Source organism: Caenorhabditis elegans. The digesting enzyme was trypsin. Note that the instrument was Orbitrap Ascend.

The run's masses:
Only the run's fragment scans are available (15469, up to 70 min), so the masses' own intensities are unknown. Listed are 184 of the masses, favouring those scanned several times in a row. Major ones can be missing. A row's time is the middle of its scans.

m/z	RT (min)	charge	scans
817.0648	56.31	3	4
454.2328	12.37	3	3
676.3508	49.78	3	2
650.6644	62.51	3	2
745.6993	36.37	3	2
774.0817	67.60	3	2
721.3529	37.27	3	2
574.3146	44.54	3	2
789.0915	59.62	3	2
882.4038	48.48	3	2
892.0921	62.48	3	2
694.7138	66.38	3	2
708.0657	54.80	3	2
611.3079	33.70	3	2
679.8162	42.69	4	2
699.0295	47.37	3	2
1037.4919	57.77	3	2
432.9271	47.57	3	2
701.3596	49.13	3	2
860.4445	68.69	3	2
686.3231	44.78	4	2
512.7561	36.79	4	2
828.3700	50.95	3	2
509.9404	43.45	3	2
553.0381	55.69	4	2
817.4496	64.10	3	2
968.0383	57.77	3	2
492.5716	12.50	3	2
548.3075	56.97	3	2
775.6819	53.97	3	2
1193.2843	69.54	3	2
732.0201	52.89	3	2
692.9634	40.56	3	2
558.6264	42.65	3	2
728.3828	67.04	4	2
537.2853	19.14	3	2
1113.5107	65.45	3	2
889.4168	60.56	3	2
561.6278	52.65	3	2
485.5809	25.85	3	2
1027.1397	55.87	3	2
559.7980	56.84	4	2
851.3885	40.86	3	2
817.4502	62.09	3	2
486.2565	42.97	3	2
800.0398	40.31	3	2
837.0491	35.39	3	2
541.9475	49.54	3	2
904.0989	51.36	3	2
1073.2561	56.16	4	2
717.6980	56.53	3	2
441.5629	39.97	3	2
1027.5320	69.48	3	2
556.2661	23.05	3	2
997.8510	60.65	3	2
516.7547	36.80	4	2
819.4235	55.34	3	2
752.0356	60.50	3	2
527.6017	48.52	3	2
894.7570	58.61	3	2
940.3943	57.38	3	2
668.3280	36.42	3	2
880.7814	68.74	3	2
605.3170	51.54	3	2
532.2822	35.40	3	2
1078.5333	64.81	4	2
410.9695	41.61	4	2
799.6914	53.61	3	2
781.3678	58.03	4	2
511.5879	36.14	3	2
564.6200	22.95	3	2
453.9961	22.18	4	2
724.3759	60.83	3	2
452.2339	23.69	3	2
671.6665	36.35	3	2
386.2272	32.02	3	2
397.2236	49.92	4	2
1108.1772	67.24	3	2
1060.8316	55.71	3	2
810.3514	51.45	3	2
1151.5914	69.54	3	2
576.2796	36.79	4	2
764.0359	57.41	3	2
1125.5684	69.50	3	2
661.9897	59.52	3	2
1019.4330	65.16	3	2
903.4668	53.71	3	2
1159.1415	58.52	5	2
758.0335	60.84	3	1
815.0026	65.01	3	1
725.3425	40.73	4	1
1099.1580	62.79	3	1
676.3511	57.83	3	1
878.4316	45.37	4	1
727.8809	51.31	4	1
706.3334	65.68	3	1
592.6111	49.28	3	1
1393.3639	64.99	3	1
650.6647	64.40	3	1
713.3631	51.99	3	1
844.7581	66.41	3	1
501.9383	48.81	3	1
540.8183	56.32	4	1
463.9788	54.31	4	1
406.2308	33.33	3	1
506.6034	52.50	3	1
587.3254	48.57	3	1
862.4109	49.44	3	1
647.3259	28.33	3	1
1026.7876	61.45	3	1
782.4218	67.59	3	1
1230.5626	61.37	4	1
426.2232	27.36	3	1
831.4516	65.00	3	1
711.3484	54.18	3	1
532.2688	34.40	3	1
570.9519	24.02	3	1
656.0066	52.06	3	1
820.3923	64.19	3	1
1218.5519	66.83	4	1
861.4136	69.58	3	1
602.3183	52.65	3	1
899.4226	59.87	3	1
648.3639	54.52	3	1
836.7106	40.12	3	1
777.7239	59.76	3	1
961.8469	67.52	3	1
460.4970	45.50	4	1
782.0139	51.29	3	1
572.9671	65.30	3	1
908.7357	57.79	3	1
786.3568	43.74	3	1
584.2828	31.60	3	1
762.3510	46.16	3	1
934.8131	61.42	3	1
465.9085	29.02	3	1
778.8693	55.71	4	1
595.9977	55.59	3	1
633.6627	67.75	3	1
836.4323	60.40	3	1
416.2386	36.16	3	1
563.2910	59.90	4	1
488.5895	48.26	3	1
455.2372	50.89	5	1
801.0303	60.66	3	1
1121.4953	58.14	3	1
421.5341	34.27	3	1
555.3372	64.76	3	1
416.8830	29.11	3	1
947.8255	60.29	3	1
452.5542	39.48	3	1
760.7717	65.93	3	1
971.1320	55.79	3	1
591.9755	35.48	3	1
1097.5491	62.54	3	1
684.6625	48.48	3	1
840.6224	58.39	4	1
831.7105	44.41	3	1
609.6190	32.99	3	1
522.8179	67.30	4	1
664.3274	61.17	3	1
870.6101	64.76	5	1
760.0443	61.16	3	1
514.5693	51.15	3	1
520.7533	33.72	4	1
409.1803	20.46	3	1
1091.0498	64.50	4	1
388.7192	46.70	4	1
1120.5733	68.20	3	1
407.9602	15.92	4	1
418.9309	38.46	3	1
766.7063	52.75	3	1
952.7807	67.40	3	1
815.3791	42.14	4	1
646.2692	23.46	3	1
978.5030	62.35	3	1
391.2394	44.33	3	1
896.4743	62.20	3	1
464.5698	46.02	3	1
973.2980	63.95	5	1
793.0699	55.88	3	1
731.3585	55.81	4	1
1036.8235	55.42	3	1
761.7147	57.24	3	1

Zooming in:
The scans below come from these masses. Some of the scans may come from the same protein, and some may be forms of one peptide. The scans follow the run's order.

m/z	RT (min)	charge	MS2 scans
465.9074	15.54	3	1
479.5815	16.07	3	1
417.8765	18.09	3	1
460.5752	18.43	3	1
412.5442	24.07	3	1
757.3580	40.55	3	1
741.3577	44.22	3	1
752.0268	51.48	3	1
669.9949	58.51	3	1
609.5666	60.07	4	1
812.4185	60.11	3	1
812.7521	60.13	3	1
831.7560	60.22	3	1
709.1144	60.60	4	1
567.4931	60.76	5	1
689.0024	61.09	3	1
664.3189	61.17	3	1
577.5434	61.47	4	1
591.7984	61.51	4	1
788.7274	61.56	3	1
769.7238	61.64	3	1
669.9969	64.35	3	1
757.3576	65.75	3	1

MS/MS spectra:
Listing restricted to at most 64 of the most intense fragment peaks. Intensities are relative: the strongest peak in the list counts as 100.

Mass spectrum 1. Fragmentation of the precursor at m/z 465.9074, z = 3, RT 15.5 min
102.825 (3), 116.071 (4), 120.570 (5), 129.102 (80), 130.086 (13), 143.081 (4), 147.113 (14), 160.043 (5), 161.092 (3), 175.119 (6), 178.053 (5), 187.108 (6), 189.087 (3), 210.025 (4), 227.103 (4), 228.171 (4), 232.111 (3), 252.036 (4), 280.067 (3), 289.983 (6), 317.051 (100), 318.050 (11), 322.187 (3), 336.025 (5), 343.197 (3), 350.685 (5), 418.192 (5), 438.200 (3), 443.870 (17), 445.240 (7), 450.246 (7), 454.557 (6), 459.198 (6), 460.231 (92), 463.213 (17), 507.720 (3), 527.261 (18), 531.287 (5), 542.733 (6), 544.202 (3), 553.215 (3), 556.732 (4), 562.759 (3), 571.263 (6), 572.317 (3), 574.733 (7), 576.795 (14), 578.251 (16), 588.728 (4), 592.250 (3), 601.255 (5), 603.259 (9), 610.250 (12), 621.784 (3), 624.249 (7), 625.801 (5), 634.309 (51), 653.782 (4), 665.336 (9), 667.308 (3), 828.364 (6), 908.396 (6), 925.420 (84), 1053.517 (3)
Peak identities: y(1) +R = 175.119 | y(2) +F = 322.187 | y(3) +Q = 450.246 | y(5) +SQ = 665.336 | y(6) +M[Dioxidation] = 828.364 | y(7) +P = 925.420 | y(7)++ = 463.213 | y(8) +K = 1053.517 | y(8)++ = 527.261 | y(9)++ +V = 576.795 | y(10)++ +D = 634.309 | b(3) +KDV = 343.197 | y(7)-NH3 = 908.396 | y(10)-NH3++ = 625.801 | b(2)-NH3 = 227.103 | parent-NH3+++ = 460.231 | int VK = 228.171
Shortlist:
1. KDVKPM[Dioxidation]SQQFR (prob. 90%)

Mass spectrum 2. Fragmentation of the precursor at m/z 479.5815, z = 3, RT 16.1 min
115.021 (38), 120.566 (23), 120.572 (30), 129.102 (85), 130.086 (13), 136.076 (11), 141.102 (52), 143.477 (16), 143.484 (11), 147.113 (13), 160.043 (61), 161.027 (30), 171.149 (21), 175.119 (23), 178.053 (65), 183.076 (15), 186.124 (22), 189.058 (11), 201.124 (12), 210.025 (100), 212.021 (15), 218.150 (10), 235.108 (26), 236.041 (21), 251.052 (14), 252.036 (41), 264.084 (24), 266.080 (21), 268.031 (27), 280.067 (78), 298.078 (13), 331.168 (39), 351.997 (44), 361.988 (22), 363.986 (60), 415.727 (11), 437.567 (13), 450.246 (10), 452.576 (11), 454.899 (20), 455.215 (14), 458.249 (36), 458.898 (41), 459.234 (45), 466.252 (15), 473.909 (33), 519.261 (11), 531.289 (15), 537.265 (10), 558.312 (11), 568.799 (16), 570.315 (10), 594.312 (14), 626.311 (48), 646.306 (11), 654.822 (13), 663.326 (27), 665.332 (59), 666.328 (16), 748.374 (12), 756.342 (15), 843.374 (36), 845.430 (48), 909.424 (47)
Peak identities: y(1) +R = 175.119 | y(3) +QF = 450.246 | y(5) +SQ = 665.332 | y(7) +PM[Oxidation] = 909.424 | y(7)++ = 455.215 | y(8)++ +K = 519.261 | y(9)++ +V = 568.799 | y(10)++ +D = 626.311 | y(6)-CH4SO = 748.374 | y(7)-CH4SO = 845.430 | y(10)-CH4SO++ = 594.312 | parent-CH4SO+++ = 458.249 | parent-NH3+++ = 473.909
Shortlist:
1. K[Carbamidomethyl]DVKPM[Oxidation]SQQFR (prob. 25%)
2. KD[Carbamidomethyl]VKPM[Oxidation]SQQFR (prob. 10%)

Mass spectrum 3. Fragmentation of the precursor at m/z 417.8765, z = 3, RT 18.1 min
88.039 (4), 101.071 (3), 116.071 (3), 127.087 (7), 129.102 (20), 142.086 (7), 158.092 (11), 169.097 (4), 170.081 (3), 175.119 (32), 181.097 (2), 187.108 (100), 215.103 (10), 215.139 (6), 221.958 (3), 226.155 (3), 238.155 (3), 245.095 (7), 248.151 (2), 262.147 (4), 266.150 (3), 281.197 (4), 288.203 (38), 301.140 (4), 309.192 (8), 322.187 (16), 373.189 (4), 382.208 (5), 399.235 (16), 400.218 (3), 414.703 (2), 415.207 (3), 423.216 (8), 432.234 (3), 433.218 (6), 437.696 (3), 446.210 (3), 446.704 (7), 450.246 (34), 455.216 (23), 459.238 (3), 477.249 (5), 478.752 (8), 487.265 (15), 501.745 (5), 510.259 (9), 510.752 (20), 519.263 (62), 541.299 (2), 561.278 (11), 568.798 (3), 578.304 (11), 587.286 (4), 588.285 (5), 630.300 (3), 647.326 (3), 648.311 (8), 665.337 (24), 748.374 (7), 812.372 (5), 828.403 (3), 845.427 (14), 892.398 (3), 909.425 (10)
Relative to scan 1, this peptide measures about 144.09 Da lighter. Shared peaks include scan 1's y(1), y(2), y(3) and y(5). Shifted by that mass, divided by the ion's charge: that scan's y(8) to 909.425 (y(7) here), y(8)++ to 455.216 (y(7)++ here).
Peak identities: y(1) +R = 175.119 | y(2) +F = 322.187 | y(3) +Q = 450.246 | y(4) +Q = 578.304 | y(5) +S = 665.337 | y(6) +M[Oxidation] = 812.372 | y(7) +P = 909.425 | y(7)++ = 455.216 | y(8)++ +K = 519.263 | y(9)++ +V = 568.798 | b(2) +DV = 215.103 | b(5) +KPM[Oxidation] = 587.286 | y(1)-NH3 = 158.092 | y(3)-H2O = 432.234 | y(3)-NH3 = 433.218 | y(4)-NH3 = 561.278 | y(5)-H2O = 647.326 | y(5)-NH3 = 648.311 | y(6)-CH4SO = 748.374 | y(7)-CH4SO = 845.427 | y(7)-NH3 = 892.398 | y(7)-CH4SO++ = 423.216 | y(7)-H2O++ = 446.210 | y(7)-NH3++ = 446.704 | y(8)-CH4SO++ = 487.265 | y(8)-H2O++ = 510.259 | y(8)-NH3++ = 510.752 | a(1) = 88.039 | a(2) = 187.108 | int KP = 226.155 | int PM[Oxidation] = 245.095 | int KPM[Oxidation] = 373.189 | immonium Q = 101.071
Shortlist:
1. DVKPM[Oxidation]SQQFR (prob. 99%)

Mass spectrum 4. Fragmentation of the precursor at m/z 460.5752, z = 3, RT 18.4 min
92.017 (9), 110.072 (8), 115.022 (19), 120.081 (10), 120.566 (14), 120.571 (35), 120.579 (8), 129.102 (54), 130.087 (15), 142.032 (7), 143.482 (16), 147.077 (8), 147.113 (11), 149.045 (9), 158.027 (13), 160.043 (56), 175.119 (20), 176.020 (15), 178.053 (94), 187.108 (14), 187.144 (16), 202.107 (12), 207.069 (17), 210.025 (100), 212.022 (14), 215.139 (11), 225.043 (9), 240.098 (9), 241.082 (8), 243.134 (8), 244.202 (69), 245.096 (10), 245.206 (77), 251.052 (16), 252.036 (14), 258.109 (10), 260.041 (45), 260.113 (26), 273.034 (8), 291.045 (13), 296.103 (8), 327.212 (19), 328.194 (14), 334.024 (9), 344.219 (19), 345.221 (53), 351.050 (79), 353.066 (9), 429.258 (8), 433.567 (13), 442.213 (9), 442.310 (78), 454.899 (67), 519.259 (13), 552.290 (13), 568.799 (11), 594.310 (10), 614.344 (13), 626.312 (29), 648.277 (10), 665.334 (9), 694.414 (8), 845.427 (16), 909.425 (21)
Compared with scan 3, the neutral mass is about 128.10 Da heavier. Recurring here: that scan's y(1), y(5), y(7), y(8)++ and y(9)++.
Peak identities: y(1) +R = 175.119 | y(5) = 665.334 | y(7) +PM[Oxidation] = 909.425 | y(8)++ +K = 519.259 | y(9)++ +V = 568.799 | y(10)++ +D = 626.312 | y(7)-CH4SO = 845.427 | y(10)-CH4SO++ = 594.310 | parent-NH3+++ = 454.899 | immonium F = 120.081
Shortlist:
1. KDVKPM[Oxidation]SQQFR (prob. 90%)

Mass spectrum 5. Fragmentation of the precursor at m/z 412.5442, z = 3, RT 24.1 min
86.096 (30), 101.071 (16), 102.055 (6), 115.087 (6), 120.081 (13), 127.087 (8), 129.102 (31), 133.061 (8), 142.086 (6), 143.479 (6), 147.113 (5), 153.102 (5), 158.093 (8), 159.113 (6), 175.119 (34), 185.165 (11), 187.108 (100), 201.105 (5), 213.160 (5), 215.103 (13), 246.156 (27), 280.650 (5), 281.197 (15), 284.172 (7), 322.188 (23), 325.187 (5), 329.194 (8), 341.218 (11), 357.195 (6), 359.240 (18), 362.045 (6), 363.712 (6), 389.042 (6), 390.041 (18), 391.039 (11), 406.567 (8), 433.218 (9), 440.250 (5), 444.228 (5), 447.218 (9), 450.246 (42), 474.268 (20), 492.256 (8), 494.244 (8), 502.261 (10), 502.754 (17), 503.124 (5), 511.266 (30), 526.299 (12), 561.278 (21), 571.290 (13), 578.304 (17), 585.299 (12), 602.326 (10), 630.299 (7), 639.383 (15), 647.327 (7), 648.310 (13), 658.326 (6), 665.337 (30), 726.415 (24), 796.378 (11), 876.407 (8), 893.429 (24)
Against scan 3, the neutral mass is about 16.00 Da lighter. Recurring here: that scan's b(2), y(1), y(2), y(3), y(4) and y(5). Shifted by that mass, divided by the ion's charge: that scan's b(5) to 571.290, y(6) to 796.378, y(7) to 893.429, y(7)++ to 447.218, y(8)++ to 511.266.
Peak identities: y(1) +R = 175.119 | y(2) +F = 322.188 | y(3) +Q = 450.246 | y(4) +Q = 578.304 | y(5) +S = 665.337 | y(6) +M = 796.378 | y(7) +P = 893.429 | y(7)++ = 447.218 | y(8)++ +K = 511.266 | b(2) +DV = 215.103 | b(4) +KP = 440.250 | b(5) +M = 571.290 | b(6) +S = 658.326 | y(1)-NH3 = 158.093 | y(3)-NH3 = 433.218 | y(4)-NH3 = 561.278 | y(5)-H2O = 647.327 | y(5)-NH3 = 648.310 | y(7)-NH3 = 876.407 | y(8)-H2O++ = 502.261 | y(8)-NH3++ = 502.754 | b(3)-H2O = 325.187 | a(2) = 187.108 | int KPM = 357.195 | int KPMS = 444.228 | immonium Q = 101.071 | immonium F = 120.081
Shortlist:
1. DVKPMSQQFR (prob. 99%)

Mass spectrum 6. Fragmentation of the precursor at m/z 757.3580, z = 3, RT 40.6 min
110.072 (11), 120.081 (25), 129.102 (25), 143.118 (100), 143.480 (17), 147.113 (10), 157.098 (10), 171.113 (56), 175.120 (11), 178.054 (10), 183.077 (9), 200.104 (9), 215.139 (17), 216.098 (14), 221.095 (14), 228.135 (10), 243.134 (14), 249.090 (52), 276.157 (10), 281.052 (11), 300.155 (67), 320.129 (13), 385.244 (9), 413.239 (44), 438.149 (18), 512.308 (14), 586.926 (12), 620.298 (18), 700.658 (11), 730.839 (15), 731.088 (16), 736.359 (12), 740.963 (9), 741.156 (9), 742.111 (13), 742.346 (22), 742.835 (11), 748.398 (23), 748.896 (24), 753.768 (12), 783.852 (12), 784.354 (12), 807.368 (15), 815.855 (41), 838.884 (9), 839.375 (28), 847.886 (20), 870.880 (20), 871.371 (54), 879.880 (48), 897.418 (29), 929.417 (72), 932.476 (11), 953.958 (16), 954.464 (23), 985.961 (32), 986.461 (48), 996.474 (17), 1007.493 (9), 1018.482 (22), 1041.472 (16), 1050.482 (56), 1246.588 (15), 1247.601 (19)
Peak identities: y(1) +K = 147.113 | y(2) +E = 276.157 | y(8) = 996.474 | y(10)++ +DK = 620.298 | y(13)++ +M[Oxidation]DE = 815.855 | y(14)++ +Q = 879.880 | y(15)++ +V = 929.417 | y(16)++ +L = 985.961 | y(17)++ +E = 1050.482 | y(17)+++ = 700.658 | b(2) +AV = 171.113 | b(3) +E = 300.155 | b(4) +L = 413.239 | b(5) +V = 512.308 | y(1)-H2O = 129.102 | y(13)-CH4SO++ = 783.852 | y(14)-CH4SO++ = 847.886 | y(14)-H2O++ = 870.880 | y(14)-NH3++ = 871.371 | y(15)-CH4SO++ = 897.418 | y(16)-CH4SO++ = 953.958 | y(17)-CH4SO++ = 1018.482 | y(17)-H2O++ = 1041.472 | a(2) = 143.118 | a(4) = 385.244 | int EL-CO = 215.139 | int VQ = 228.135 | int EL = 243.134 | y(13)-CH4SO++ isotope = 784.354 | y(16)-CH4SO++ isotope = 954.464 | y(16)++ isotope = 986.461
Shortlist:
1. AVELVQM[Oxidation]DEDKLM[Dioxidation]EAMIEK (prob. 50%)
2. AVELVQM[Oxidation]DEDKLMEAM[Dioxidation]IEK (prob. 35%)

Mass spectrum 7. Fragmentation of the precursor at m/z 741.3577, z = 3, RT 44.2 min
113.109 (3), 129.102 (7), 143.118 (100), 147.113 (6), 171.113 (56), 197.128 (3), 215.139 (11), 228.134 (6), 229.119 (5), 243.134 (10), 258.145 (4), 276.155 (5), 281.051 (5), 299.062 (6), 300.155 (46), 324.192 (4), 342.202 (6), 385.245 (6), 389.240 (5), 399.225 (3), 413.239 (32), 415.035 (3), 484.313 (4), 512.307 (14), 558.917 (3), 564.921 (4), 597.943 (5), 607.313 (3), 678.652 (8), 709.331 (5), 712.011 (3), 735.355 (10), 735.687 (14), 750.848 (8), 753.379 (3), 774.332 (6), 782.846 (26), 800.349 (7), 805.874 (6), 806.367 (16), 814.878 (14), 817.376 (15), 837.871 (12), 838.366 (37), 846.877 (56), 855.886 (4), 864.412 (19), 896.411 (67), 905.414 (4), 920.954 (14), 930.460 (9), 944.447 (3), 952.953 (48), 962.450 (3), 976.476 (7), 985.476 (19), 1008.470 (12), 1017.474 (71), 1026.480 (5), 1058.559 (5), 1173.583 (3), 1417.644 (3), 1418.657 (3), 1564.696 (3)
Peak identities: y(1) +K = 147.113 | y(2) +E = 276.155 | y(3) +I = 389.240 | y(14)++ = 855.886 | y(17)++ +ELV = 1026.480 | b(2) +AV = 171.113 | b(3) +E = 300.155 | b(4) +L = 413.239 | b(5) +V = 512.307 | y(1)-H2O = 129.102 | y(2)-H2O = 258.145 | y(13)-H2O = 1564.696 | y(15)-H2O++ = 896.411 | y(16)-H2O++ = 952.953 | y(17)-H2O++ = 1017.474 | a(2) = 143.118 | a(4) = 385.245 | a(5) = 484.313 | parent-H2O+++ = 735.355 | parent-NH3+++ = 735.687 | int EL-CO = 215.139 | int VQ = 228.134 | int VE = 229.119 | int EL = 243.134 | int VEL-H2O = 324.192 | int VEL = 342.202
Shortlist:
1. AVELVQMDEDKLMEAMIEK (prob. 90%)

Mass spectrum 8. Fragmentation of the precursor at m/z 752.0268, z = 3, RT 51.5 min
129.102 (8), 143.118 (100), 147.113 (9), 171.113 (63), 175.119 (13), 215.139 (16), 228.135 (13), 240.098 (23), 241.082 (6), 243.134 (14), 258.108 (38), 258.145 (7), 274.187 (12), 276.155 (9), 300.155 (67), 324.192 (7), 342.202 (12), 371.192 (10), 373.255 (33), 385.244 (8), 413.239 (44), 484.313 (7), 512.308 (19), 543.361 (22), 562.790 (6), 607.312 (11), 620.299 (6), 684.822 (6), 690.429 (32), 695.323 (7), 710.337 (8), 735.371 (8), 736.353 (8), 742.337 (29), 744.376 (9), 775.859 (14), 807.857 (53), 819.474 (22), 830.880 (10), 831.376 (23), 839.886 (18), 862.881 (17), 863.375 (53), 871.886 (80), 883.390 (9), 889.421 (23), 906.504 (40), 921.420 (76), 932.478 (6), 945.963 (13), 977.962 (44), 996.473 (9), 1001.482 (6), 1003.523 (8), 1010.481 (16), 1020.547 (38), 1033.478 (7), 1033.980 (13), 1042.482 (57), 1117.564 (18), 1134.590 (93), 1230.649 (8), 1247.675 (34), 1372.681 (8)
Against scan 7, this peptide measures about 32.01 Da heavier. Shared peaks include that scan's b(2), b(3), b(4), b(5), y(1) and y(2). Shifted by that mass, divided by the ion's charge: scan 7's y(14)++ to 871.886, y(17)++ to 1042.482.
Peak identities: y(1) +K = 147.113 | y(2) +E = 276.155 | y(5) +AM[Oxidation]I = 607.312 | y(6) +E = 736.353 | y(7) +M[Oxidation] = 883.390 | y(8) +L = 996.473 | y(9)++ +K = 562.790 | y(10)++ +D = 620.299 | y(11)++ +E = 684.822 | y(12)++ +D = 742.337 | y(13)++ +M = 807.857 | y(14)++ +Q = 871.886 | y(15)++ +V = 921.420 | y(16)++ +L = 977.962 | y(17)++ +E = 1042.482 | y(17)+++ = 695.323 | b(2) +AV = 171.113 | b(3) +E = 300.155 | b(4) +L = 413.239 | b(5) +V = 512.308 | y(1)-H2O = 129.102 | y(2)-H2O = 258.145 | y(8)-CH4SO = 932.478 | y(12)-CH4SO++ = 710.337 | y(13)-CH4SO++ = 775.859 | y(14)-CH4SO++ = 839.886 | y(14)-H2O++ = 862.881 | y(14)-NH3++ = 863.375 | y(15)-CH4SO++ = 889.421 | y(16)-CH4SO++ = 945.963 | y(17)-CH4SO++ = 1010.481 | y(17)-H2O++ = 1033.478 | a(2) = 143.118 | a(4) = 385.244 | a(5) = 484.313 | int EL-CO = 215.139 | int VQ = 228.135 | int EL = 243.134 | int VEL-H2O = 324.192 | int VEL = 342.202 | y(17)-H2O++ isotope = 1033.980
Shortlist:
1. AVELVQMDEDKLM[Oxidation]EAM[Oxidation]IEK (prob. 99%)

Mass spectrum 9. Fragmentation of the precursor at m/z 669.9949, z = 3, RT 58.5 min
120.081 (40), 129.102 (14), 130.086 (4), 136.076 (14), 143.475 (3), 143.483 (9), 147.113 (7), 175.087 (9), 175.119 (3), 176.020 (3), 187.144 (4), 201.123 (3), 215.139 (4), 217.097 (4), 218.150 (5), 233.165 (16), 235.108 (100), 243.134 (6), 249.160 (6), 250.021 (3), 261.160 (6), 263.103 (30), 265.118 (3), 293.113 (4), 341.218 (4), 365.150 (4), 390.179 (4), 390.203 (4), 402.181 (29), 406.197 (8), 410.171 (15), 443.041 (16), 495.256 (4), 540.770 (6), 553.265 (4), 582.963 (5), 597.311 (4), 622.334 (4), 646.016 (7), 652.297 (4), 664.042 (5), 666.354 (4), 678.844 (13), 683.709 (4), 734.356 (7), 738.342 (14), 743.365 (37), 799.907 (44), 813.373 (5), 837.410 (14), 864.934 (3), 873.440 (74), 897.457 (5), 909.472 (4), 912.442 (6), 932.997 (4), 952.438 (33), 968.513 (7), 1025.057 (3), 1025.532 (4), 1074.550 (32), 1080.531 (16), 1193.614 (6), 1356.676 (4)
Peak identities: y(1) +K = 147.113 | y(2) +A = 218.150 | y(4) +NY = 495.256 | y(6) +NE = 738.342 | y(7) +V = 837.410 | y(8) +D = 952.438 | y(9) +K = 1080.531 | y(9)++ = 540.770 | y(10) +L = 1193.614 | y(10)++ = 597.311 | y(11) +Y = 1356.676 | y(11)++ = 678.844 | y(12)++ +E = 743.365 | y(13)++ +I = 799.907 | y(14)++ +F = 873.440 | b(2) +DF = 263.103 | b(3) +F = 410.171 | b(5) +IE = 652.297 | y(1)-H2O = 129.102 | y(1)-NH3 = 130.086 | y(2)-NH3 = 201.123 | y(12)-H2O++ = 734.356 | y(14)-NH3++ = 864.934 | a(2) = 235.108 | int IE-CO = 215.139 | int FI-CO = 233.165 | int IE = 243.134 | int FI = 261.160 | int EY-CO = 265.118 | int EY = 293.113 | int FIE = 390.203 | int IEY = 406.197 | int FIEY = 553.265 | immonium F = 120.081 | immonium Y = 136.076
Shortlist:
1. DFFIEYLKDVNENYAK (prob. 99%)

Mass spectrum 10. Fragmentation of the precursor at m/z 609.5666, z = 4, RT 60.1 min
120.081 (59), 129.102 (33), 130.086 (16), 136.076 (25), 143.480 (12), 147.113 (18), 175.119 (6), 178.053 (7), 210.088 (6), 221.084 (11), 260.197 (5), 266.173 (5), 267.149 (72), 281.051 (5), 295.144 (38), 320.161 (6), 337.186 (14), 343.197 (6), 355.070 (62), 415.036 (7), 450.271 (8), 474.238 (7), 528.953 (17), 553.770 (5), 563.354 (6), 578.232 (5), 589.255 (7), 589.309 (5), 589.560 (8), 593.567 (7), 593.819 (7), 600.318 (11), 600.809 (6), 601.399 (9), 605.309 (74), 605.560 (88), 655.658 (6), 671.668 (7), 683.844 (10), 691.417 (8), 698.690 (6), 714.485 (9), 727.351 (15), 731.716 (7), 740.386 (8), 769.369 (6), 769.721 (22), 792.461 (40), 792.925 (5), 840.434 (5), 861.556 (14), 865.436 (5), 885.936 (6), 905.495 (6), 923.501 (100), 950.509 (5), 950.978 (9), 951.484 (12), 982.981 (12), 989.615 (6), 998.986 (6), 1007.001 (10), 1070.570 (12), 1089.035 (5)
Peak identities: y(1) +K = 147.113 | y(2) +L = 260.197 | y(15)++ = 982.981 | y(15)+++ = 655.658 | y(18)+++ +DVK = 769.721 | b(3) +KDV = 343.197 | b(14)++ = 885.936 | b(16)++ +IE = 1007.001 | b(16)+++ = 671.668 | y(1)-H2O = 129.102 | y(1)-NH3 = 130.086 | y(15)-CH4SO++ = 950.978 | parent-CH4SO++++ = 593.567 | parent-NH3++++ = 605.309 | immonium F = 120.081 | immonium Y = 136.076 | parent-CH4SO++++ isotope = 593.819 | parent-NH3++++ isotope = 605.560 | y(15)-CH4SO++ isotope = 951.484
Shortlist:
1. KDVKPM[Oxidation]SQQFRDFFIEYLK (prob. 90%)

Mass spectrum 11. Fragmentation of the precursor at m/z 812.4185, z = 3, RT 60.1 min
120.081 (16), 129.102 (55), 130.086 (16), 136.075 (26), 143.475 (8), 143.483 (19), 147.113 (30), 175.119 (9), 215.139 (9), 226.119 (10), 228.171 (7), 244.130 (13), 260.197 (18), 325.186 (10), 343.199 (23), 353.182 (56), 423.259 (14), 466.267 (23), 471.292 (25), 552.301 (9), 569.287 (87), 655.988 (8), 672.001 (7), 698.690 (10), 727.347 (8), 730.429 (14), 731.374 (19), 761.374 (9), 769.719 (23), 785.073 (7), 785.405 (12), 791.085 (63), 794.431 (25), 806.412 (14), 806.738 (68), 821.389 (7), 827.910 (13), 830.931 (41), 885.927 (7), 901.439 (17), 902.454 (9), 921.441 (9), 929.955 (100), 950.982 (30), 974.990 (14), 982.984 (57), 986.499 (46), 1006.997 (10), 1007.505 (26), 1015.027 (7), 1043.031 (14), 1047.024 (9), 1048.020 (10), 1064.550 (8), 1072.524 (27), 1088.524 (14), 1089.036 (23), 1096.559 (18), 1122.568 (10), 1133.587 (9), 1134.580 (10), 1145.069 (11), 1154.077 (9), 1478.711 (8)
The same neutral mass as scan 10, at another charge and at about the same time. Recurring here: scan 10's b(3), b(14)++, b(16)++, y(1), y(2), y(15)++ and y(18)+++.
Peak identities: y(1) +K = 147.113 | y(2) +L = 260.197 | y(3) +Y = 423.259 | y(4) +E = 552.301 | y(15)++ = 982.984 | y(16)++ +K = 1047.024 | y(17)++ +V = 1096.559 | y(17)+++ = 731.374 | y(18)++ +D = 1154.077 | y(18)+++ = 769.719 | b(2) +KD = 244.130 | b(3) +V = 343.199 | b(4) +K = 471.292 | b(14)++ = 885.927 | b(16)++ +IE = 1006.997 | b(17)++ +Y = 1088.524 | b(18)++ +L = 1145.069 | y(1)-H2O = 129.102 | y(1)-NH3 = 130.086 | y(6)-H2O = 794.431 | y(15)-CH4SO++ = 950.982 | y(16)-CH4SO++ = 1015.027 | b(2)-H2O = 226.119 | b(3)-H2O = 325.186 | parent-CH4SO+++ = 791.085 | parent-H2O+++ = 806.412 | parent-NH3+++ = 806.738 | immonium F = 120.081 | immonium Y = 136.075
Shortlist:
1. KDVKPM[Oxidation]SQQFRDFFIEYLK (prob. 99%)

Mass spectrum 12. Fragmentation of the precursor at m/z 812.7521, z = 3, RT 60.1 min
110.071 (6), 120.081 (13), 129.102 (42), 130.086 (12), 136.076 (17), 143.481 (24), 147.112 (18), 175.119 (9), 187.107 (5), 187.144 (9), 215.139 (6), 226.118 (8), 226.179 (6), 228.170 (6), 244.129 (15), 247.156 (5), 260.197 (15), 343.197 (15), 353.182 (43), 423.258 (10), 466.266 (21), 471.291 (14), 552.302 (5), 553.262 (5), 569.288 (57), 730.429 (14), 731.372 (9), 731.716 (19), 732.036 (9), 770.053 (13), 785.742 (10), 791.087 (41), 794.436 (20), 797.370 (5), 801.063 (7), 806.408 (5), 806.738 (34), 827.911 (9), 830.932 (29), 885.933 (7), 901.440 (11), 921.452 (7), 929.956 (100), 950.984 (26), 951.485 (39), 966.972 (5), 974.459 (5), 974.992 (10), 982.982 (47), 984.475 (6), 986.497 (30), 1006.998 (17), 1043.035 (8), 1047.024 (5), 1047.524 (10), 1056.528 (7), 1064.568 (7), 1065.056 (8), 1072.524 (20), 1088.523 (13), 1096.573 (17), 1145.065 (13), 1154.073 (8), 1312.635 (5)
Peak identities: y(1) +K = 147.112 | y(2) +L = 260.197 | y(3) +Y = 423.258 | y(4) +E = 552.302 | y(15)++ = 982.982 | y(16)++ +K = 1047.024 | y(17)++ +V = 1096.573 | y(17)+++ = 731.372 | y(18)++ +D = 1154.073 | b(2) +KD = 244.129 | b(3) +V = 343.197 | b(4) +K = 471.291 | b(14)++ = 885.933 | b(16)++ +IE = 1006.998 | b(17)++ +Y = 1088.523 | b(18)++ +L = 1145.065 | y(1)-H2O = 129.102 | y(1)-NH3 = 130.086 | y(6)-H2O = 794.436 | y(8)-H2O = 1056.528 | y(15)-CH4SO++ = 950.984 | y(15)-NH3++ = 974.459 | y(17)-CH4SO++ = 1064.568 | b(2)-H2O = 226.118 | parent-CH4SO+++ = 791.087 | parent-H2O+++ = 806.408 | parent-NH3+++ = 806.738 | int FIEY = 553.262 | immonium F = 120.081 | immonium Y = 136.076 | y(15)-CH4SO++ isotope = 951.485 | y(16)++ isotope = 1047.524
Shortlist:
1. KDVKPM[Oxidation]SQQFRDFFIEYLK picked at isotope +1 (prob. 99%)

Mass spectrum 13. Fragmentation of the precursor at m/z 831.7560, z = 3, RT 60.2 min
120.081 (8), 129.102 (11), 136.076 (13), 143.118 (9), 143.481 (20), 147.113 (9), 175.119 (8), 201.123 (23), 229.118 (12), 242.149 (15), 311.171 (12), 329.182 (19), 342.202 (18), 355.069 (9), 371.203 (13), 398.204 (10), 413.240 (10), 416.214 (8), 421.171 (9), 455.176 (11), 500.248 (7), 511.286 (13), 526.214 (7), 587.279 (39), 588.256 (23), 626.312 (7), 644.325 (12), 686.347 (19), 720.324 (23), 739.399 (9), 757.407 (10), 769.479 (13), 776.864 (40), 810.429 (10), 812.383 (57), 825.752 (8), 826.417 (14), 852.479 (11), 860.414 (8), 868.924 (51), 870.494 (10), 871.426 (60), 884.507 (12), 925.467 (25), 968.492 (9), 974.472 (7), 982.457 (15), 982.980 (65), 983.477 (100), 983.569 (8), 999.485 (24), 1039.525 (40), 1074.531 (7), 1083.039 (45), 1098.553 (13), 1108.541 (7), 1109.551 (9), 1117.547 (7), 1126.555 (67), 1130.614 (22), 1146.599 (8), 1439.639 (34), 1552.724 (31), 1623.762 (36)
Peak identities: y(1) +K = 147.113 | y(3) +SH = 371.203 | y(4) +E = 500.248 | y(5) +S = 587.279 | y(6) +V = 686.347 | y(8) +GQ = 871.426 | y(9) +Q = 999.485 | y(10) +V = 1098.553 | y(13) +D[Dehydrated]ED = 1439.639 | y(13)++ = 720.324 | y(14) +L = 1552.724 | y(14)++ = 776.864 | y(15) +A = 1623.762 | y(15)++ = 812.383 | y(16)++ +L = 868.924 | y(17)++ +L = 925.467 | y(18)++ +D = 982.980 | y(19)++ +I = 1039.525 | y(20)++ +S = 1083.039 | y(21)++ +S = 1126.555 | b(3) +AGL = 242.149 | b(4) +S = 329.182 | b(5) +S = 416.214 | b(7) +ID = 644.325 | b(8) +L = 757.407 | b(9) +L = 870.494 | y(1)-H2O = 129.102 | y(9)-NH3 = 982.457 | y(16)-NH3++ = 860.414 | y(18)-NH3++ = 974.472 | y(20)-NH3++ = 1074.531 | y(21)-H2O++ = 1117.547 | b(4)-H2O = 311.171 | b(5)-H2O = 398.204 | b(6)-H2O = 511.286 | b(7)-H2O = 626.312 | b(8)-H2O = 739.399 | b(9)-H2O = 852.479 | parent-H2O+++ = 825.752 | int LS = 201.123 | int ID = 229.118 | int IDL = 342.202 | int DLLA = 413.240 | int LD[Dehydrated]ED = 455.176 | y(18)++ isotope = 983.477
Shortlist:
1. AGLSSIDLLALD[Dehydrated]EDVQGQVSESHK (prob. 35%)
2. AGLSSIDLLALDED[Dehydrated]VQGQVSESHK (prob. 35%)
3. AGLSSIDLLALDE[Dehydrated]DVQGQVSESHK (prob. 15%)

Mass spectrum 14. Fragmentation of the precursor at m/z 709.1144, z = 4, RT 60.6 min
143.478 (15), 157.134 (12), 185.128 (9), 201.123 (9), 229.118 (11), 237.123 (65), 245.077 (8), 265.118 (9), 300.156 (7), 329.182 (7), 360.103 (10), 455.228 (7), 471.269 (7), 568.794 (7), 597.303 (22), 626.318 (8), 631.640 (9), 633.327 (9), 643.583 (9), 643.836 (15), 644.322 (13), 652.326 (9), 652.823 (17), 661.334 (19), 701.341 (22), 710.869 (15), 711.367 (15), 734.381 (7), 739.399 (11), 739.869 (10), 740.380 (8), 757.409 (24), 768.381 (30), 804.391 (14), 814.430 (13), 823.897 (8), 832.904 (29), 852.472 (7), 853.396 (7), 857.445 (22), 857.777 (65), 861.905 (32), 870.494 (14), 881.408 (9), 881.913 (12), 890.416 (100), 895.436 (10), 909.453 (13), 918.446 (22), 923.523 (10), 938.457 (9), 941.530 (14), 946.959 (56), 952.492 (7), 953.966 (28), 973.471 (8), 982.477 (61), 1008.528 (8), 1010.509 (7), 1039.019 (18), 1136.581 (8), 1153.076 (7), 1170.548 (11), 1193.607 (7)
Peak identities: y(7) = 909.453 | y(7)++ = 455.228 | y(8) +V = 1008.528 | y(9) +Q = 1136.581 | y(9)++ = 568.794 | y(10) +G = 1193.607 | y(10)++ = 597.303 | y(11)++ +Q = 661.334 | y(12)++ +V = 710.869 | y(13)++ +D = 768.381 | y(14)++ +E = 832.904 | y(15)++ +D = 890.416 | y(16)++ +L = 946.959 | y(16)+++ = 631.640 | y(17)++ +A = 982.477 | y(18)++ +L = 1039.019 | y(20)++ +DL = 1153.076 | b(4) = 329.182 | b(7) +SID = 644.322 | b(8) +L = 757.409 | b(9) +L = 870.494 | b(10) +A = 941.530 | y(11)-H2O++ = 652.326 | y(11)-NH3++ = 652.823 | y(14)-H2O++ = 823.897 | y(15)-H2O++ = 881.408 | y(17)-H2O++ = 973.471 | b(7)-H2O = 626.318 | b(8)-H2O = 739.399 | b(10)-H2O = 923.523 | int LA-CO = 157.134 | int LA = 185.128 | int LS = 201.123 | int ID = 229.118 | int DE = 245.077 | int ALD = 300.156 | int DED = 360.103 | y(12)++ isotope = 711.367 | y(15)-H2O++ isotope = 881.913
Shortlist:
1. AGLSSIDLLALDEDVQGQVSESHK[Carbamidomethyl]HK (prob. 25%)
2. AGLSSIDLLALDEDVQGQVSESH[Carbamidomethyl]KHK (prob. 20%)
3. AGLSSIDLLALDEDVQGQVSESHKH[Carbamidomethyl]K (prob. 20%)
4. AGLSSIDLLALDEDVQGQVSE[Carbamidomethyl]SHKHK (prob. 5%)

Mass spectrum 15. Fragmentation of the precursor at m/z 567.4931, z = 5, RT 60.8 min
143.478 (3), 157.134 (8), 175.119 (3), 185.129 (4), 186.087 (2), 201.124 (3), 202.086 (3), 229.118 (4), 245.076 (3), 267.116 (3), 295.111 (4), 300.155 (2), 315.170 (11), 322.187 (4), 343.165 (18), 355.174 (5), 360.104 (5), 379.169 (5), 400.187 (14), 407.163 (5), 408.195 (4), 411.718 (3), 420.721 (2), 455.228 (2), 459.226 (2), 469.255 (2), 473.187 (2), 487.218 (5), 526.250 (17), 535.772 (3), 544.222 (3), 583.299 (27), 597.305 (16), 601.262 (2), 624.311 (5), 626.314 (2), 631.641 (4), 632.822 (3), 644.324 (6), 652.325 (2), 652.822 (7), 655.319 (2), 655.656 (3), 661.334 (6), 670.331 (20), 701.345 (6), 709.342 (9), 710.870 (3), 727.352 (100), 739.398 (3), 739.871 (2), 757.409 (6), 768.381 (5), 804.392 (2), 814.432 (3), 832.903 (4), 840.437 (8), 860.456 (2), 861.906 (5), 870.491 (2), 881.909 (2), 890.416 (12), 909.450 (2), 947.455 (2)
Peak identities: y(6)++ = 411.718 | y(7) +S = 909.450 | y(7)++ = 455.228 | y(10)++ +GQV = 597.305 | y(11)++ +Q = 661.334 | y(12)++ +V = 710.870 | y(13)++ +D = 768.381 | y(14)++ +E = 832.903 | y(15)++ +D = 890.416 | y(16)+++ +L = 631.641 | y(17)+++ +A = 655.319 | b(7) = 644.324 | b(8) +L = 757.409 | b(9) +L = 870.491 | y(11)-H2O++ = 652.325 | y(11)-NH3++ = 652.822 | y(15)-NH3++ = 881.909 | b(7)-H2O = 626.314 | b(8)-H2O = 739.398 | int ALD = 300.155 | int DED = 360.104 | int LDED = 473.187 | y(17)+++ isotope = 655.656
Shortlist:
1. AGLSSIDLLALDEDVQGQVSESHK[Carbamidomethyl]HK (prob. 15%)
2. AGLSSIDLLALDEDVQGQVSESHKH[Carbamidomethyl]K (prob. 10%)
3. AGLSSIDLLALDEDVQGQVSESH[Carbamidomethyl]KHK (prob. 10%)

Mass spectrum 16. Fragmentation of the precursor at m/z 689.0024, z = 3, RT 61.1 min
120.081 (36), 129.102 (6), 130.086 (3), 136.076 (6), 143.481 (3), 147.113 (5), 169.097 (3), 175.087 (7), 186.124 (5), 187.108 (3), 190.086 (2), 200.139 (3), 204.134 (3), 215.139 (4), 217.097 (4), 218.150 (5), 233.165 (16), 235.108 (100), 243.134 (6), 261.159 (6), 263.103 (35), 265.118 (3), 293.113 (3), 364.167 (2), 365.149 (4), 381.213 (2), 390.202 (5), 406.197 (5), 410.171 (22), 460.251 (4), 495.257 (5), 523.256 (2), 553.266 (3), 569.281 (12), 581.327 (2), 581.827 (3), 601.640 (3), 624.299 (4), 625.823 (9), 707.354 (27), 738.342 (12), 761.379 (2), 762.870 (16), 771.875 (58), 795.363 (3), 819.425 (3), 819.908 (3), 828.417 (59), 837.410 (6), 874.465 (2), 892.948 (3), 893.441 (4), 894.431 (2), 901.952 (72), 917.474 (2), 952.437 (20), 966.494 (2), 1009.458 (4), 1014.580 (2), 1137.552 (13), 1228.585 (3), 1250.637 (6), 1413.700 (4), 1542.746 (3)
Against scan 9, the neutral mass is about 57.02 Da heavier. The peaks in common include scan 9's b(2), b(3), y(1), y(2), y(4), y(6), y(7) and y(8). Moved by the same mass, divided by the ion's charge: scan 9's y(9) to 1137.552, y(9)++ to 569.281, y(10) to 1250.637, y(10)++ to 625.823, y(11) to 1413.700.
Peak identities: y(1) +K = 147.113 | y(2) +A = 218.150 | y(3) +Y = 381.213 | y(4) +N = 495.257 | y(5) +E = 624.299 | y(6) +N = 738.342 | y(7) +V = 837.410 | y(8) +D = 952.437 | y(9) +K[Carbamidomethyl] = 1137.552 | y(9)++ = 569.281 | y(10) +L = 1250.637 | y(10)++ = 625.823 | y(11) +Y = 1413.700 | y(11)++ = 707.354 | y(12) +E = 1542.746 | y(12)++ = 771.875 | y(13)++ +I = 828.417 | y(14)++ +F = 901.952 | y(14)+++ = 601.640 | b(2) +DF = 263.103 | b(3) +F = 410.171 | b(4) +I = 523.256 | b(9) = 1228.585 | y(1)-H2O = 129.102 | y(1)-NH3 = 130.086 | y(2)-H2O = 200.139 | y(12)-H2O++ = 762.870 | y(13)-NH3++ = 819.908 | y(14)-H2O++ = 892.948 | y(14)-NH3++ = 893.441 | a(2) = 235.108 | int IE-CO = 215.139 | int FI-CO = 233.165 | int IE = 243.134 | int FI = 261.159 | int EY-CO = 265.118 | int EY = 293.113 | int FIE = 390.202 | int IEY = 406.197 | int FIEY = 553.266 | immonium F = 120.081 | immonium Y = 136.076
Shortlist:
1. DFFIEYLK[Carbamidomethyl]DVNENYAK (prob. 60%)
2. DFFIEYLKD[Carbamidomethyl]VNENYAK (prob. 15%)

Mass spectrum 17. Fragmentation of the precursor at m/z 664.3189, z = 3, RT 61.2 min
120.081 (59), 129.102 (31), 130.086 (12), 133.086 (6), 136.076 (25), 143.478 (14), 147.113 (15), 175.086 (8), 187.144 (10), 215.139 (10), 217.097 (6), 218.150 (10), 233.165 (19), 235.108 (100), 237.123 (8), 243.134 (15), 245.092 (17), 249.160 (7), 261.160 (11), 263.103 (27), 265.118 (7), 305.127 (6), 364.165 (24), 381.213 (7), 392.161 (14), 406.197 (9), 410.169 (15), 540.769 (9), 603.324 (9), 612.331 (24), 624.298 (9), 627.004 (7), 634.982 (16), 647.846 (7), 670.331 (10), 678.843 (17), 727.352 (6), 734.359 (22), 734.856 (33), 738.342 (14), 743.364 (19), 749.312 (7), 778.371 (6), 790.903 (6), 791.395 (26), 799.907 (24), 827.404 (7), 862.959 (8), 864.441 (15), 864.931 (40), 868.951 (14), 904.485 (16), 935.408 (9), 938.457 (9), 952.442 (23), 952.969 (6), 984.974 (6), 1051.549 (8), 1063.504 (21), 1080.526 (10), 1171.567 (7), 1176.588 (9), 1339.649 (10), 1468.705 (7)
Peak identities: no assignments
Shortlist: none found

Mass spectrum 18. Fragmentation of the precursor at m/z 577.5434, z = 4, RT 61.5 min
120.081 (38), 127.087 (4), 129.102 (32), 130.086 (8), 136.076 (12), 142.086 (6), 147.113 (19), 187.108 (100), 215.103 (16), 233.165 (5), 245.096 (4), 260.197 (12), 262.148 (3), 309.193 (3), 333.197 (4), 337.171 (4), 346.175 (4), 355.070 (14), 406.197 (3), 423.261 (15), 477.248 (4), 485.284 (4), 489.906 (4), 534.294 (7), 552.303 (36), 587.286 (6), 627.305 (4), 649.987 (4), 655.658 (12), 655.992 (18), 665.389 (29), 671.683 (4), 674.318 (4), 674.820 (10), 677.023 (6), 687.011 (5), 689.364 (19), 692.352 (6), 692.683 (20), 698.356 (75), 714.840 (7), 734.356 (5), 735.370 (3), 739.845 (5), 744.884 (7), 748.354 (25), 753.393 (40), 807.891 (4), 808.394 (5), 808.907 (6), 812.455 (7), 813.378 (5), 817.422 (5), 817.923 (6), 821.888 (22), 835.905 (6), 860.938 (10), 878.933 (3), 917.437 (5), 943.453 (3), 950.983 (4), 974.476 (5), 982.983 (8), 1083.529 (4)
Against scan 11, the neutral mass is about 128.09 Da lighter. Recurring here: that scan's y(1), y(2), y(3), y(4) and y(15)++. Shifted by that mass, divided by the ion's charge: that scan's b(3) to 215.103 (b(2) here), b(14)++ to 821.888 (b(13)++ here).
Peak identities: y(1) +K = 147.113 | y(2) +L = 260.197 | y(3) +Y = 423.261 | y(4) +E = 552.303 | y(5) +I = 665.389 | y(5)++ = 333.197 | y(6) +F = 812.455 | y(10)++ = 689.364 | y(11)++ +Q = 753.393 | y(12)++ +Q = 817.422 | y(13)++ +S = 860.938 | y(15)++ +PM[Oxidation] = 982.983 | y(15)+++ = 655.658 | y(16)+++ +K = 698.356 | b(2) +DV = 215.103 | b(5) +KPM[Oxidation] = 587.286 | b(6) +S = 674.318 | b(11)++ = 674.820 | b(12)++ +F = 748.354 | b(13)++ +F = 821.888 | y(1)-H2O = 129.102 | y(1)-NH3 = 130.086 | y(4)-H2O = 534.294 | y(11)-NH3++ = 744.884 | y(12)-NH3++ = 808.907 | y(15)-CH4SO++ = 950.983 | y(15)-NH3++ = 974.476 | b(12)-NH3++ = 739.845 | b(13)-NH3++ = 813.378 | a(2) = 187.108 | int PM[Oxidation] = 245.096 | int IEY = 406.197 | immonium F = 120.081 | immonium Y = 136.076 | y(15)+++ isotope = 655.992 | y(12)++ isotope = 817.923
Shortlist:
1. DVKPM[Oxidation]SQQFRDFFIEYLK (prob. 99%)

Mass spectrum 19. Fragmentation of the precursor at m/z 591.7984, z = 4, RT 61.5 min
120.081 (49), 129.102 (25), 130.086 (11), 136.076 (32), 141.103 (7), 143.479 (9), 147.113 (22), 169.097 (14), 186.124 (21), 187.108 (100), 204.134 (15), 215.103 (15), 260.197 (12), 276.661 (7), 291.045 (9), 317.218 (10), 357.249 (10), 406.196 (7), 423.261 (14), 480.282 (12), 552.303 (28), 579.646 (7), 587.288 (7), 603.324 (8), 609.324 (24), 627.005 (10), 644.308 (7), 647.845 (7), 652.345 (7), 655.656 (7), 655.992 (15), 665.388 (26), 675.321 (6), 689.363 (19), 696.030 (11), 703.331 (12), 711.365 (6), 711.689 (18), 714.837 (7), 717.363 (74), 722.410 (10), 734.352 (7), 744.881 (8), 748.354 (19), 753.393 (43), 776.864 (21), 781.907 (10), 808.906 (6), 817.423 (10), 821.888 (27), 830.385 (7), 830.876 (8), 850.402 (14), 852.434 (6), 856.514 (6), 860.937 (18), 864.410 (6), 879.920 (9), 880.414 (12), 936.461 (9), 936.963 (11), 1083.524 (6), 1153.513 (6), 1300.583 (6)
Against scan 18, the neutral mass is about 57.02 Da heavier. Shared peaks include that scan's y(3), y(4), y(5), y(10)++, y(11)++, y(12)++, y(13)++ and y(15)+++. Shifted by that mass, divided by the ion's charge: that scan's b(5) to 644.308, b(11)++ to 703.331, b(12)++ to 776.864, b(13)++ to 850.402, y(16)+++ to 717.363.
Peak identities: y(1) +K = 147.113 | y(2) +L = 260.197 | y(3) +Y = 423.261 | y(4) +E = 552.303 | y(5) +I = 665.388 | y(10)++ = 689.363 | y(11)++ +Q = 753.393 | y(12)++ +Q = 817.423 | y(13)++ +S = 860.937 | y(15)+++ +PM[Oxidation] = 655.656 | y(16)+++ +K[Carbamidomethyl] = 717.363 | b(2) +DV = 215.103 | b(5) +K[Carbamidomethyl]PM[Oxidation] = 644.308 | b(11)++ = 703.331 | b(12)++ +F = 776.864 | b(13)++ +F = 850.402 | y(1)-H2O = 129.102 | y(1)-NH3 = 130.086 | y(11)-NH3++ = 744.881 | y(12)-NH3++ = 808.906 | a(2) = 187.108 | int IEY = 406.196 | immonium F = 120.081 | immonium Y = 136.076 | y(15)+++ isotope = 655.992
Shortlist:
1. DVK[Carbamidomethyl]PM[Oxidation]SQQFRDFFIEYLK (prob. 80%)
2. [Carbamidomethyl]-DVKPM[Oxidation]SQQFRDFFIEYLK (prob. 5%)

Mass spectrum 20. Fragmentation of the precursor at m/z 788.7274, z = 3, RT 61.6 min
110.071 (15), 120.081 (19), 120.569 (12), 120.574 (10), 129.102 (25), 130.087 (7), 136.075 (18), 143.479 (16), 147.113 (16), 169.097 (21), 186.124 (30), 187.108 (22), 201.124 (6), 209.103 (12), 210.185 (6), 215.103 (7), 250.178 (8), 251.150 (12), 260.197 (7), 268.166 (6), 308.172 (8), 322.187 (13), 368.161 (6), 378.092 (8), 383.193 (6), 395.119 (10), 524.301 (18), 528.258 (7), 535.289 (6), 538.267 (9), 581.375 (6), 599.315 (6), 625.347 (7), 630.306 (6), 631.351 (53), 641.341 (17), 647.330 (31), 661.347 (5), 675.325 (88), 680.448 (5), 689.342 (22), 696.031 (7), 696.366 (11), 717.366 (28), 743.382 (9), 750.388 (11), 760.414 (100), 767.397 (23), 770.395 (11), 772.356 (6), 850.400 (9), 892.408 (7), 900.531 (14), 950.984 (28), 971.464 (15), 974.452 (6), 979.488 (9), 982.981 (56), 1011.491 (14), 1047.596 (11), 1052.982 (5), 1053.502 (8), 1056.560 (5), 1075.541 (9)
Peak identities: y(1) +K = 147.113 | y(2) +L = 260.197 | y(15)++ = 982.981 | y(16)++ +K[Carbamidomethyl] = 1075.541 | y(16)+++ = 717.366 | y(17)+++ +V = 750.388 | b(2) +DV = 215.103 | b(13)++ = 850.400 | b(15)++ +IE = 971.464 | y(1)-H2O = 129.102 | y(1)-NH3 = 130.087 | y(15)-CH4SO++ = 950.984 | b(3)-NH3 = 383.193 | a(2) = 187.108 | parent-CH4SO+++ = 767.397 | immonium F = 120.081 | immonium Y = 136.075
Shortlist:
1. DVK[Carbamidomethyl]PM[Oxidation]SQQFRDFFIEYLK (prob. 35%)

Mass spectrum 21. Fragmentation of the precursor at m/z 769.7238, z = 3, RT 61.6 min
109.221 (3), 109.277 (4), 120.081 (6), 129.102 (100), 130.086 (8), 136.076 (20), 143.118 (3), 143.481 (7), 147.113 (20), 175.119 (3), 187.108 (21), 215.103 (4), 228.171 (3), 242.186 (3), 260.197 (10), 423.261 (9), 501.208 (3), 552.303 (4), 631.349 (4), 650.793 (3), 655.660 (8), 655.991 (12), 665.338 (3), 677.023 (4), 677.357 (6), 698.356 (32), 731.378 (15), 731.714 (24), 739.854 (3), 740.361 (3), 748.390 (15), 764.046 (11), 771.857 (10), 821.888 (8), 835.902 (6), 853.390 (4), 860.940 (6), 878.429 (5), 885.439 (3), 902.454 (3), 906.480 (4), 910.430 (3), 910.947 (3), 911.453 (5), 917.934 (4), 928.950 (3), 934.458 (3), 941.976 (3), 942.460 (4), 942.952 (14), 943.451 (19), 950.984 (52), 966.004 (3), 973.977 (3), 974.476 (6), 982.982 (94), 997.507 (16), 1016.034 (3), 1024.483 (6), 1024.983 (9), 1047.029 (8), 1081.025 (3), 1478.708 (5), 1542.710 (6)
Same neutral mass as scan 18, in a different charge state and at about the same time. The peaks in common include that scan's y(1), y(2), y(3), y(4), y(13)++, y(15)++, y(15)+++ and y(16)+++.
Peak identities: y(1) +K = 147.113 | y(2) +L = 260.197 | y(3) +Y = 423.261 | y(4) +E = 552.303 | y(13)++ = 860.940 | y(14)++ +M[Oxidation] = 934.458 | y(15)++ +P = 982.982 | y(15)+++ = 655.660 | y(16)++ +K = 1047.029 | y(16)+++ = 698.356 | y(17)+++ +V = 731.378 | b(2) +DV = 215.103 | b(13)++ = 821.888 | b(14)++ +I = 878.429 | b(15)++ +E = 942.952 | b(16)++ +Y = 1024.483 | b(17)++ +L = 1081.025 | y(1)-H2O = 129.102 | y(1)-NH3 = 130.086 | y(2)-H2O = 242.186 | y(14)-CH4SO++ = 902.454 | y(15)-CH4SO++ = 950.984 | y(15)-H2O++ = 973.977 | y(15)-NH3++ = 974.476 | a(2) = 187.108 | parent-CH4SO+++ = 748.390 | parent-NH3+++ = 764.046 | immonium F = 120.081 | immonium Y = 136.076 | y(15)+++ isotope = 655.991 | y(17)+++ isotope = 731.714 | b(15)++ isotope = 943.451 | b(16)++ isotope = 1024.983
Shortlist:
1. DVKPM[Oxidation]SQQFRDFFIEYLK (prob. 99%)

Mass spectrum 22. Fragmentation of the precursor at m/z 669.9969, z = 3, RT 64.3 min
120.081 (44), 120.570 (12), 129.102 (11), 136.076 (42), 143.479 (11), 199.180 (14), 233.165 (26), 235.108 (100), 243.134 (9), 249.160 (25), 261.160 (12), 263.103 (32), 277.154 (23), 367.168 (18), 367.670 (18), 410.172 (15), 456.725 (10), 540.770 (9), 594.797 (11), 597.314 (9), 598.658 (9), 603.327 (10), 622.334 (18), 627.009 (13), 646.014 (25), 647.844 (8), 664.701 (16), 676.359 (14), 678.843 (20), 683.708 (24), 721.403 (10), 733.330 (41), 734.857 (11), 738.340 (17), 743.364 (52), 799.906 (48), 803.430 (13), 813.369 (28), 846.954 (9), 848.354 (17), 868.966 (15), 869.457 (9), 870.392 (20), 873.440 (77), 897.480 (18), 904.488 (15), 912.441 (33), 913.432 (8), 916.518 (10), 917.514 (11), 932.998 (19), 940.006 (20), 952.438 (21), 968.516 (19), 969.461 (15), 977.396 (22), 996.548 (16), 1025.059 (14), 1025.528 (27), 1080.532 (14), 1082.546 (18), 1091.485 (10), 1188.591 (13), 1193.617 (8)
Same precursor as scan 9, but 6 min later. Shared peaks include scan 9's y(9), y(9)++, y(10), y(10)++, y(11)++, y(12)++, y(13)++ and y(14)++.
Peak identities: y(6) = 738.340 | y(8) +DV = 952.438 | y(9) +K = 1080.532 | y(9)++ = 540.770 | y(10) +L = 1193.617 | y(10)++ = 597.314 | y(11)++ +Y = 678.843 | y(12)++ +E = 743.364 | y(13)++ +I = 799.906 | y(14)++ +F = 873.440 | b(2) +DF = 263.103 | b(3) +F = 410.172 | y(1)-H2O = 129.102 | y(12)-NH3++ = 734.857 | a(2) = 235.108 | immonium F = 120.081 | immonium Y = 136.076
Shortlist:
1. DFFIEYLKDVNENYAK (prob. 99%)
Probably co-isolated: FLDTVVQLLEDPENM[Oxidation]AR/3 at m/z 669.33, with b(2) = 261.160 | y(6) = 733.330 | b(7) = 803.430 | y(7) = 848.354 | b(8) = 916.518 | y(8) = 977.396

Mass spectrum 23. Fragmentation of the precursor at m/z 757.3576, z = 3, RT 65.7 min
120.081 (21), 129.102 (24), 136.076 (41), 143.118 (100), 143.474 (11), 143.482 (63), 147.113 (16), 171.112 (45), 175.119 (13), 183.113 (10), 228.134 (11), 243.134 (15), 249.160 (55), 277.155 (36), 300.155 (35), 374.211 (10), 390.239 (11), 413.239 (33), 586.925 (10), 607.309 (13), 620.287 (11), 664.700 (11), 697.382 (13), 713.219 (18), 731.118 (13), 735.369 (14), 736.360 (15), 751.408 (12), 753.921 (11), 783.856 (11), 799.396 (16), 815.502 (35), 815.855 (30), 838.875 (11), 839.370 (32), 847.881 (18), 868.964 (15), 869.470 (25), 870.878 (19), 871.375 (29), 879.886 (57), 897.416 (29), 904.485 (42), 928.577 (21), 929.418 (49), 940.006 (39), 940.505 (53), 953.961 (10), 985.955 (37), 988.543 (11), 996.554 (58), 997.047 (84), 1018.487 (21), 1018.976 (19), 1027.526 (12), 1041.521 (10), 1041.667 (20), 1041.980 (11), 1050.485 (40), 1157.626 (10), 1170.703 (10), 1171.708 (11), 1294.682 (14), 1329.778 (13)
Peak identities: y(1) +K = 147.113 | y(5) = 607.309 | y(6) +E = 736.360 | y(13)++ = 815.855 | y(14)++ +Q = 879.886 | y(15)++ +V = 929.418 | y(16)++ +L = 985.955 | y(17)++ +E = 1050.485 | b(2) +AV = 171.112 | b(3) +E = 300.155 | b(4) +L = 413.239 | y(1)-H2O = 129.102 | y(13)-CH4SO++ = 783.856 | y(14)-CH4SO++ = 847.881 | y(14)-H2O++ = 870.878 | y(14)-NH3++ = 871.375 | y(15)-CH4SO++ = 897.416 | y(16)-CH4SO++ = 953.961 | y(17)-CH4SO++ = 1018.487 | a(2) = 143.118
Shortlist:
1. AVELVQMDEDKLM[Dioxidation]EAM[Oxidation]IEK (prob. 25%)
2. AVELVQM[Dioxidation]DEDKLMEAM[Oxidation]IEK (prob. 15%)

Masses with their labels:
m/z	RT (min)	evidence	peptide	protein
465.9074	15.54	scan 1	KDVKPM[Dioxidation]SQQFR	sdc-3
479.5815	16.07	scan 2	K[Carbamidomethyl]DVKPM[Oxidation]SQQFR (only a guess)	sdc-3, if the peptide is right
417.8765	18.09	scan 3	DVKPM[Oxidation]SQQFR	sdc-3
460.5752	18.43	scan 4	KDVKPM[Oxidation]SQQFR	sdc-3
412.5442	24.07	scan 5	DVKPMSQQFR	sdc-3
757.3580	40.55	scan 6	AVELVQM[Oxidation]DEDKLM[Dioxidation]EAMIEK (site uncertain)	sdc-3
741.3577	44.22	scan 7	AVELVQMDEDKLMEAMIEK	sdc-3
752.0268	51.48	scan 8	AVELVQMDEDKLM[Oxidation]EAM[Oxidation]IEK	sdc-3
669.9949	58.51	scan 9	DFFIEYLKDVNENYAK	sdc-3
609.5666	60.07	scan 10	KDVKPM[Oxidation]SQQFRDFFIEYLK	sdc-3
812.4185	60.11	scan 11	KDVKPM[Oxidation]SQQFRDFFIEYLK	sdc-3
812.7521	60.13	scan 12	KDVKPM[Oxidation]SQQFRDFFIEYLK picked at isotope +1	sdc-3
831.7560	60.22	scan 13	AGLSSIDLLALD[Dehydrated]EDVQGQVSESHK (site uncertain)	sdc-3
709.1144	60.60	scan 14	AGLSSIDLLALDEDVQGQVSESHK[Carbamidomethyl]HK (only a guess)	sdc-3, if the peptide is right
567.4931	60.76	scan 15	AGLSSIDLLALDEDVQGQVSESHK[Carbamidomethyl]HK (only a guess)	sdc-3, if the peptide is right
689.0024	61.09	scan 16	DFFIEYLK[Carbamidomethyl]DVNENYAK (uncertain)	sdc-3, if the peptide is right
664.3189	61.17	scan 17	not assigned	-
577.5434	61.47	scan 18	DVKPM[Oxidation]SQQFRDFFIEYLK	sdc-3
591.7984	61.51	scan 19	DVK[Carbamidomethyl]PM[Oxidation]SQQFRDFFIEYLK (site uncertain)	sdc-3
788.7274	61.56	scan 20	DVK[Carbamidomethyl]PM[Oxidation]SQQFRDFFIEYLK (only a guess)	sdc-3, if the peptide is right
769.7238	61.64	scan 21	DVKPM[Oxidation]SQQFRDFFIEYLK	sdc-3
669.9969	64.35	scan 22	DFFIEYLKDVNENYAK	sdc-3
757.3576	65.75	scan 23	AVELVQMDEDKLM[Dioxidation]EAM[Oxidation]IEK (only a guess)	sdc-3, if the peptide is right

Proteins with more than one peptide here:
- Scans 1, 3, 4, 5, 6, 7, 8, 9, 10, 11, 12, 13, 18, 19, 21 and 22: 7 peptides of Zinc finger protein sdc-3 (sdc-3, P34706). These scans cover residues 2008-2077 of its 2150 residues. Scans 2, 14, 15, 16, 20 and 23 may belong here too.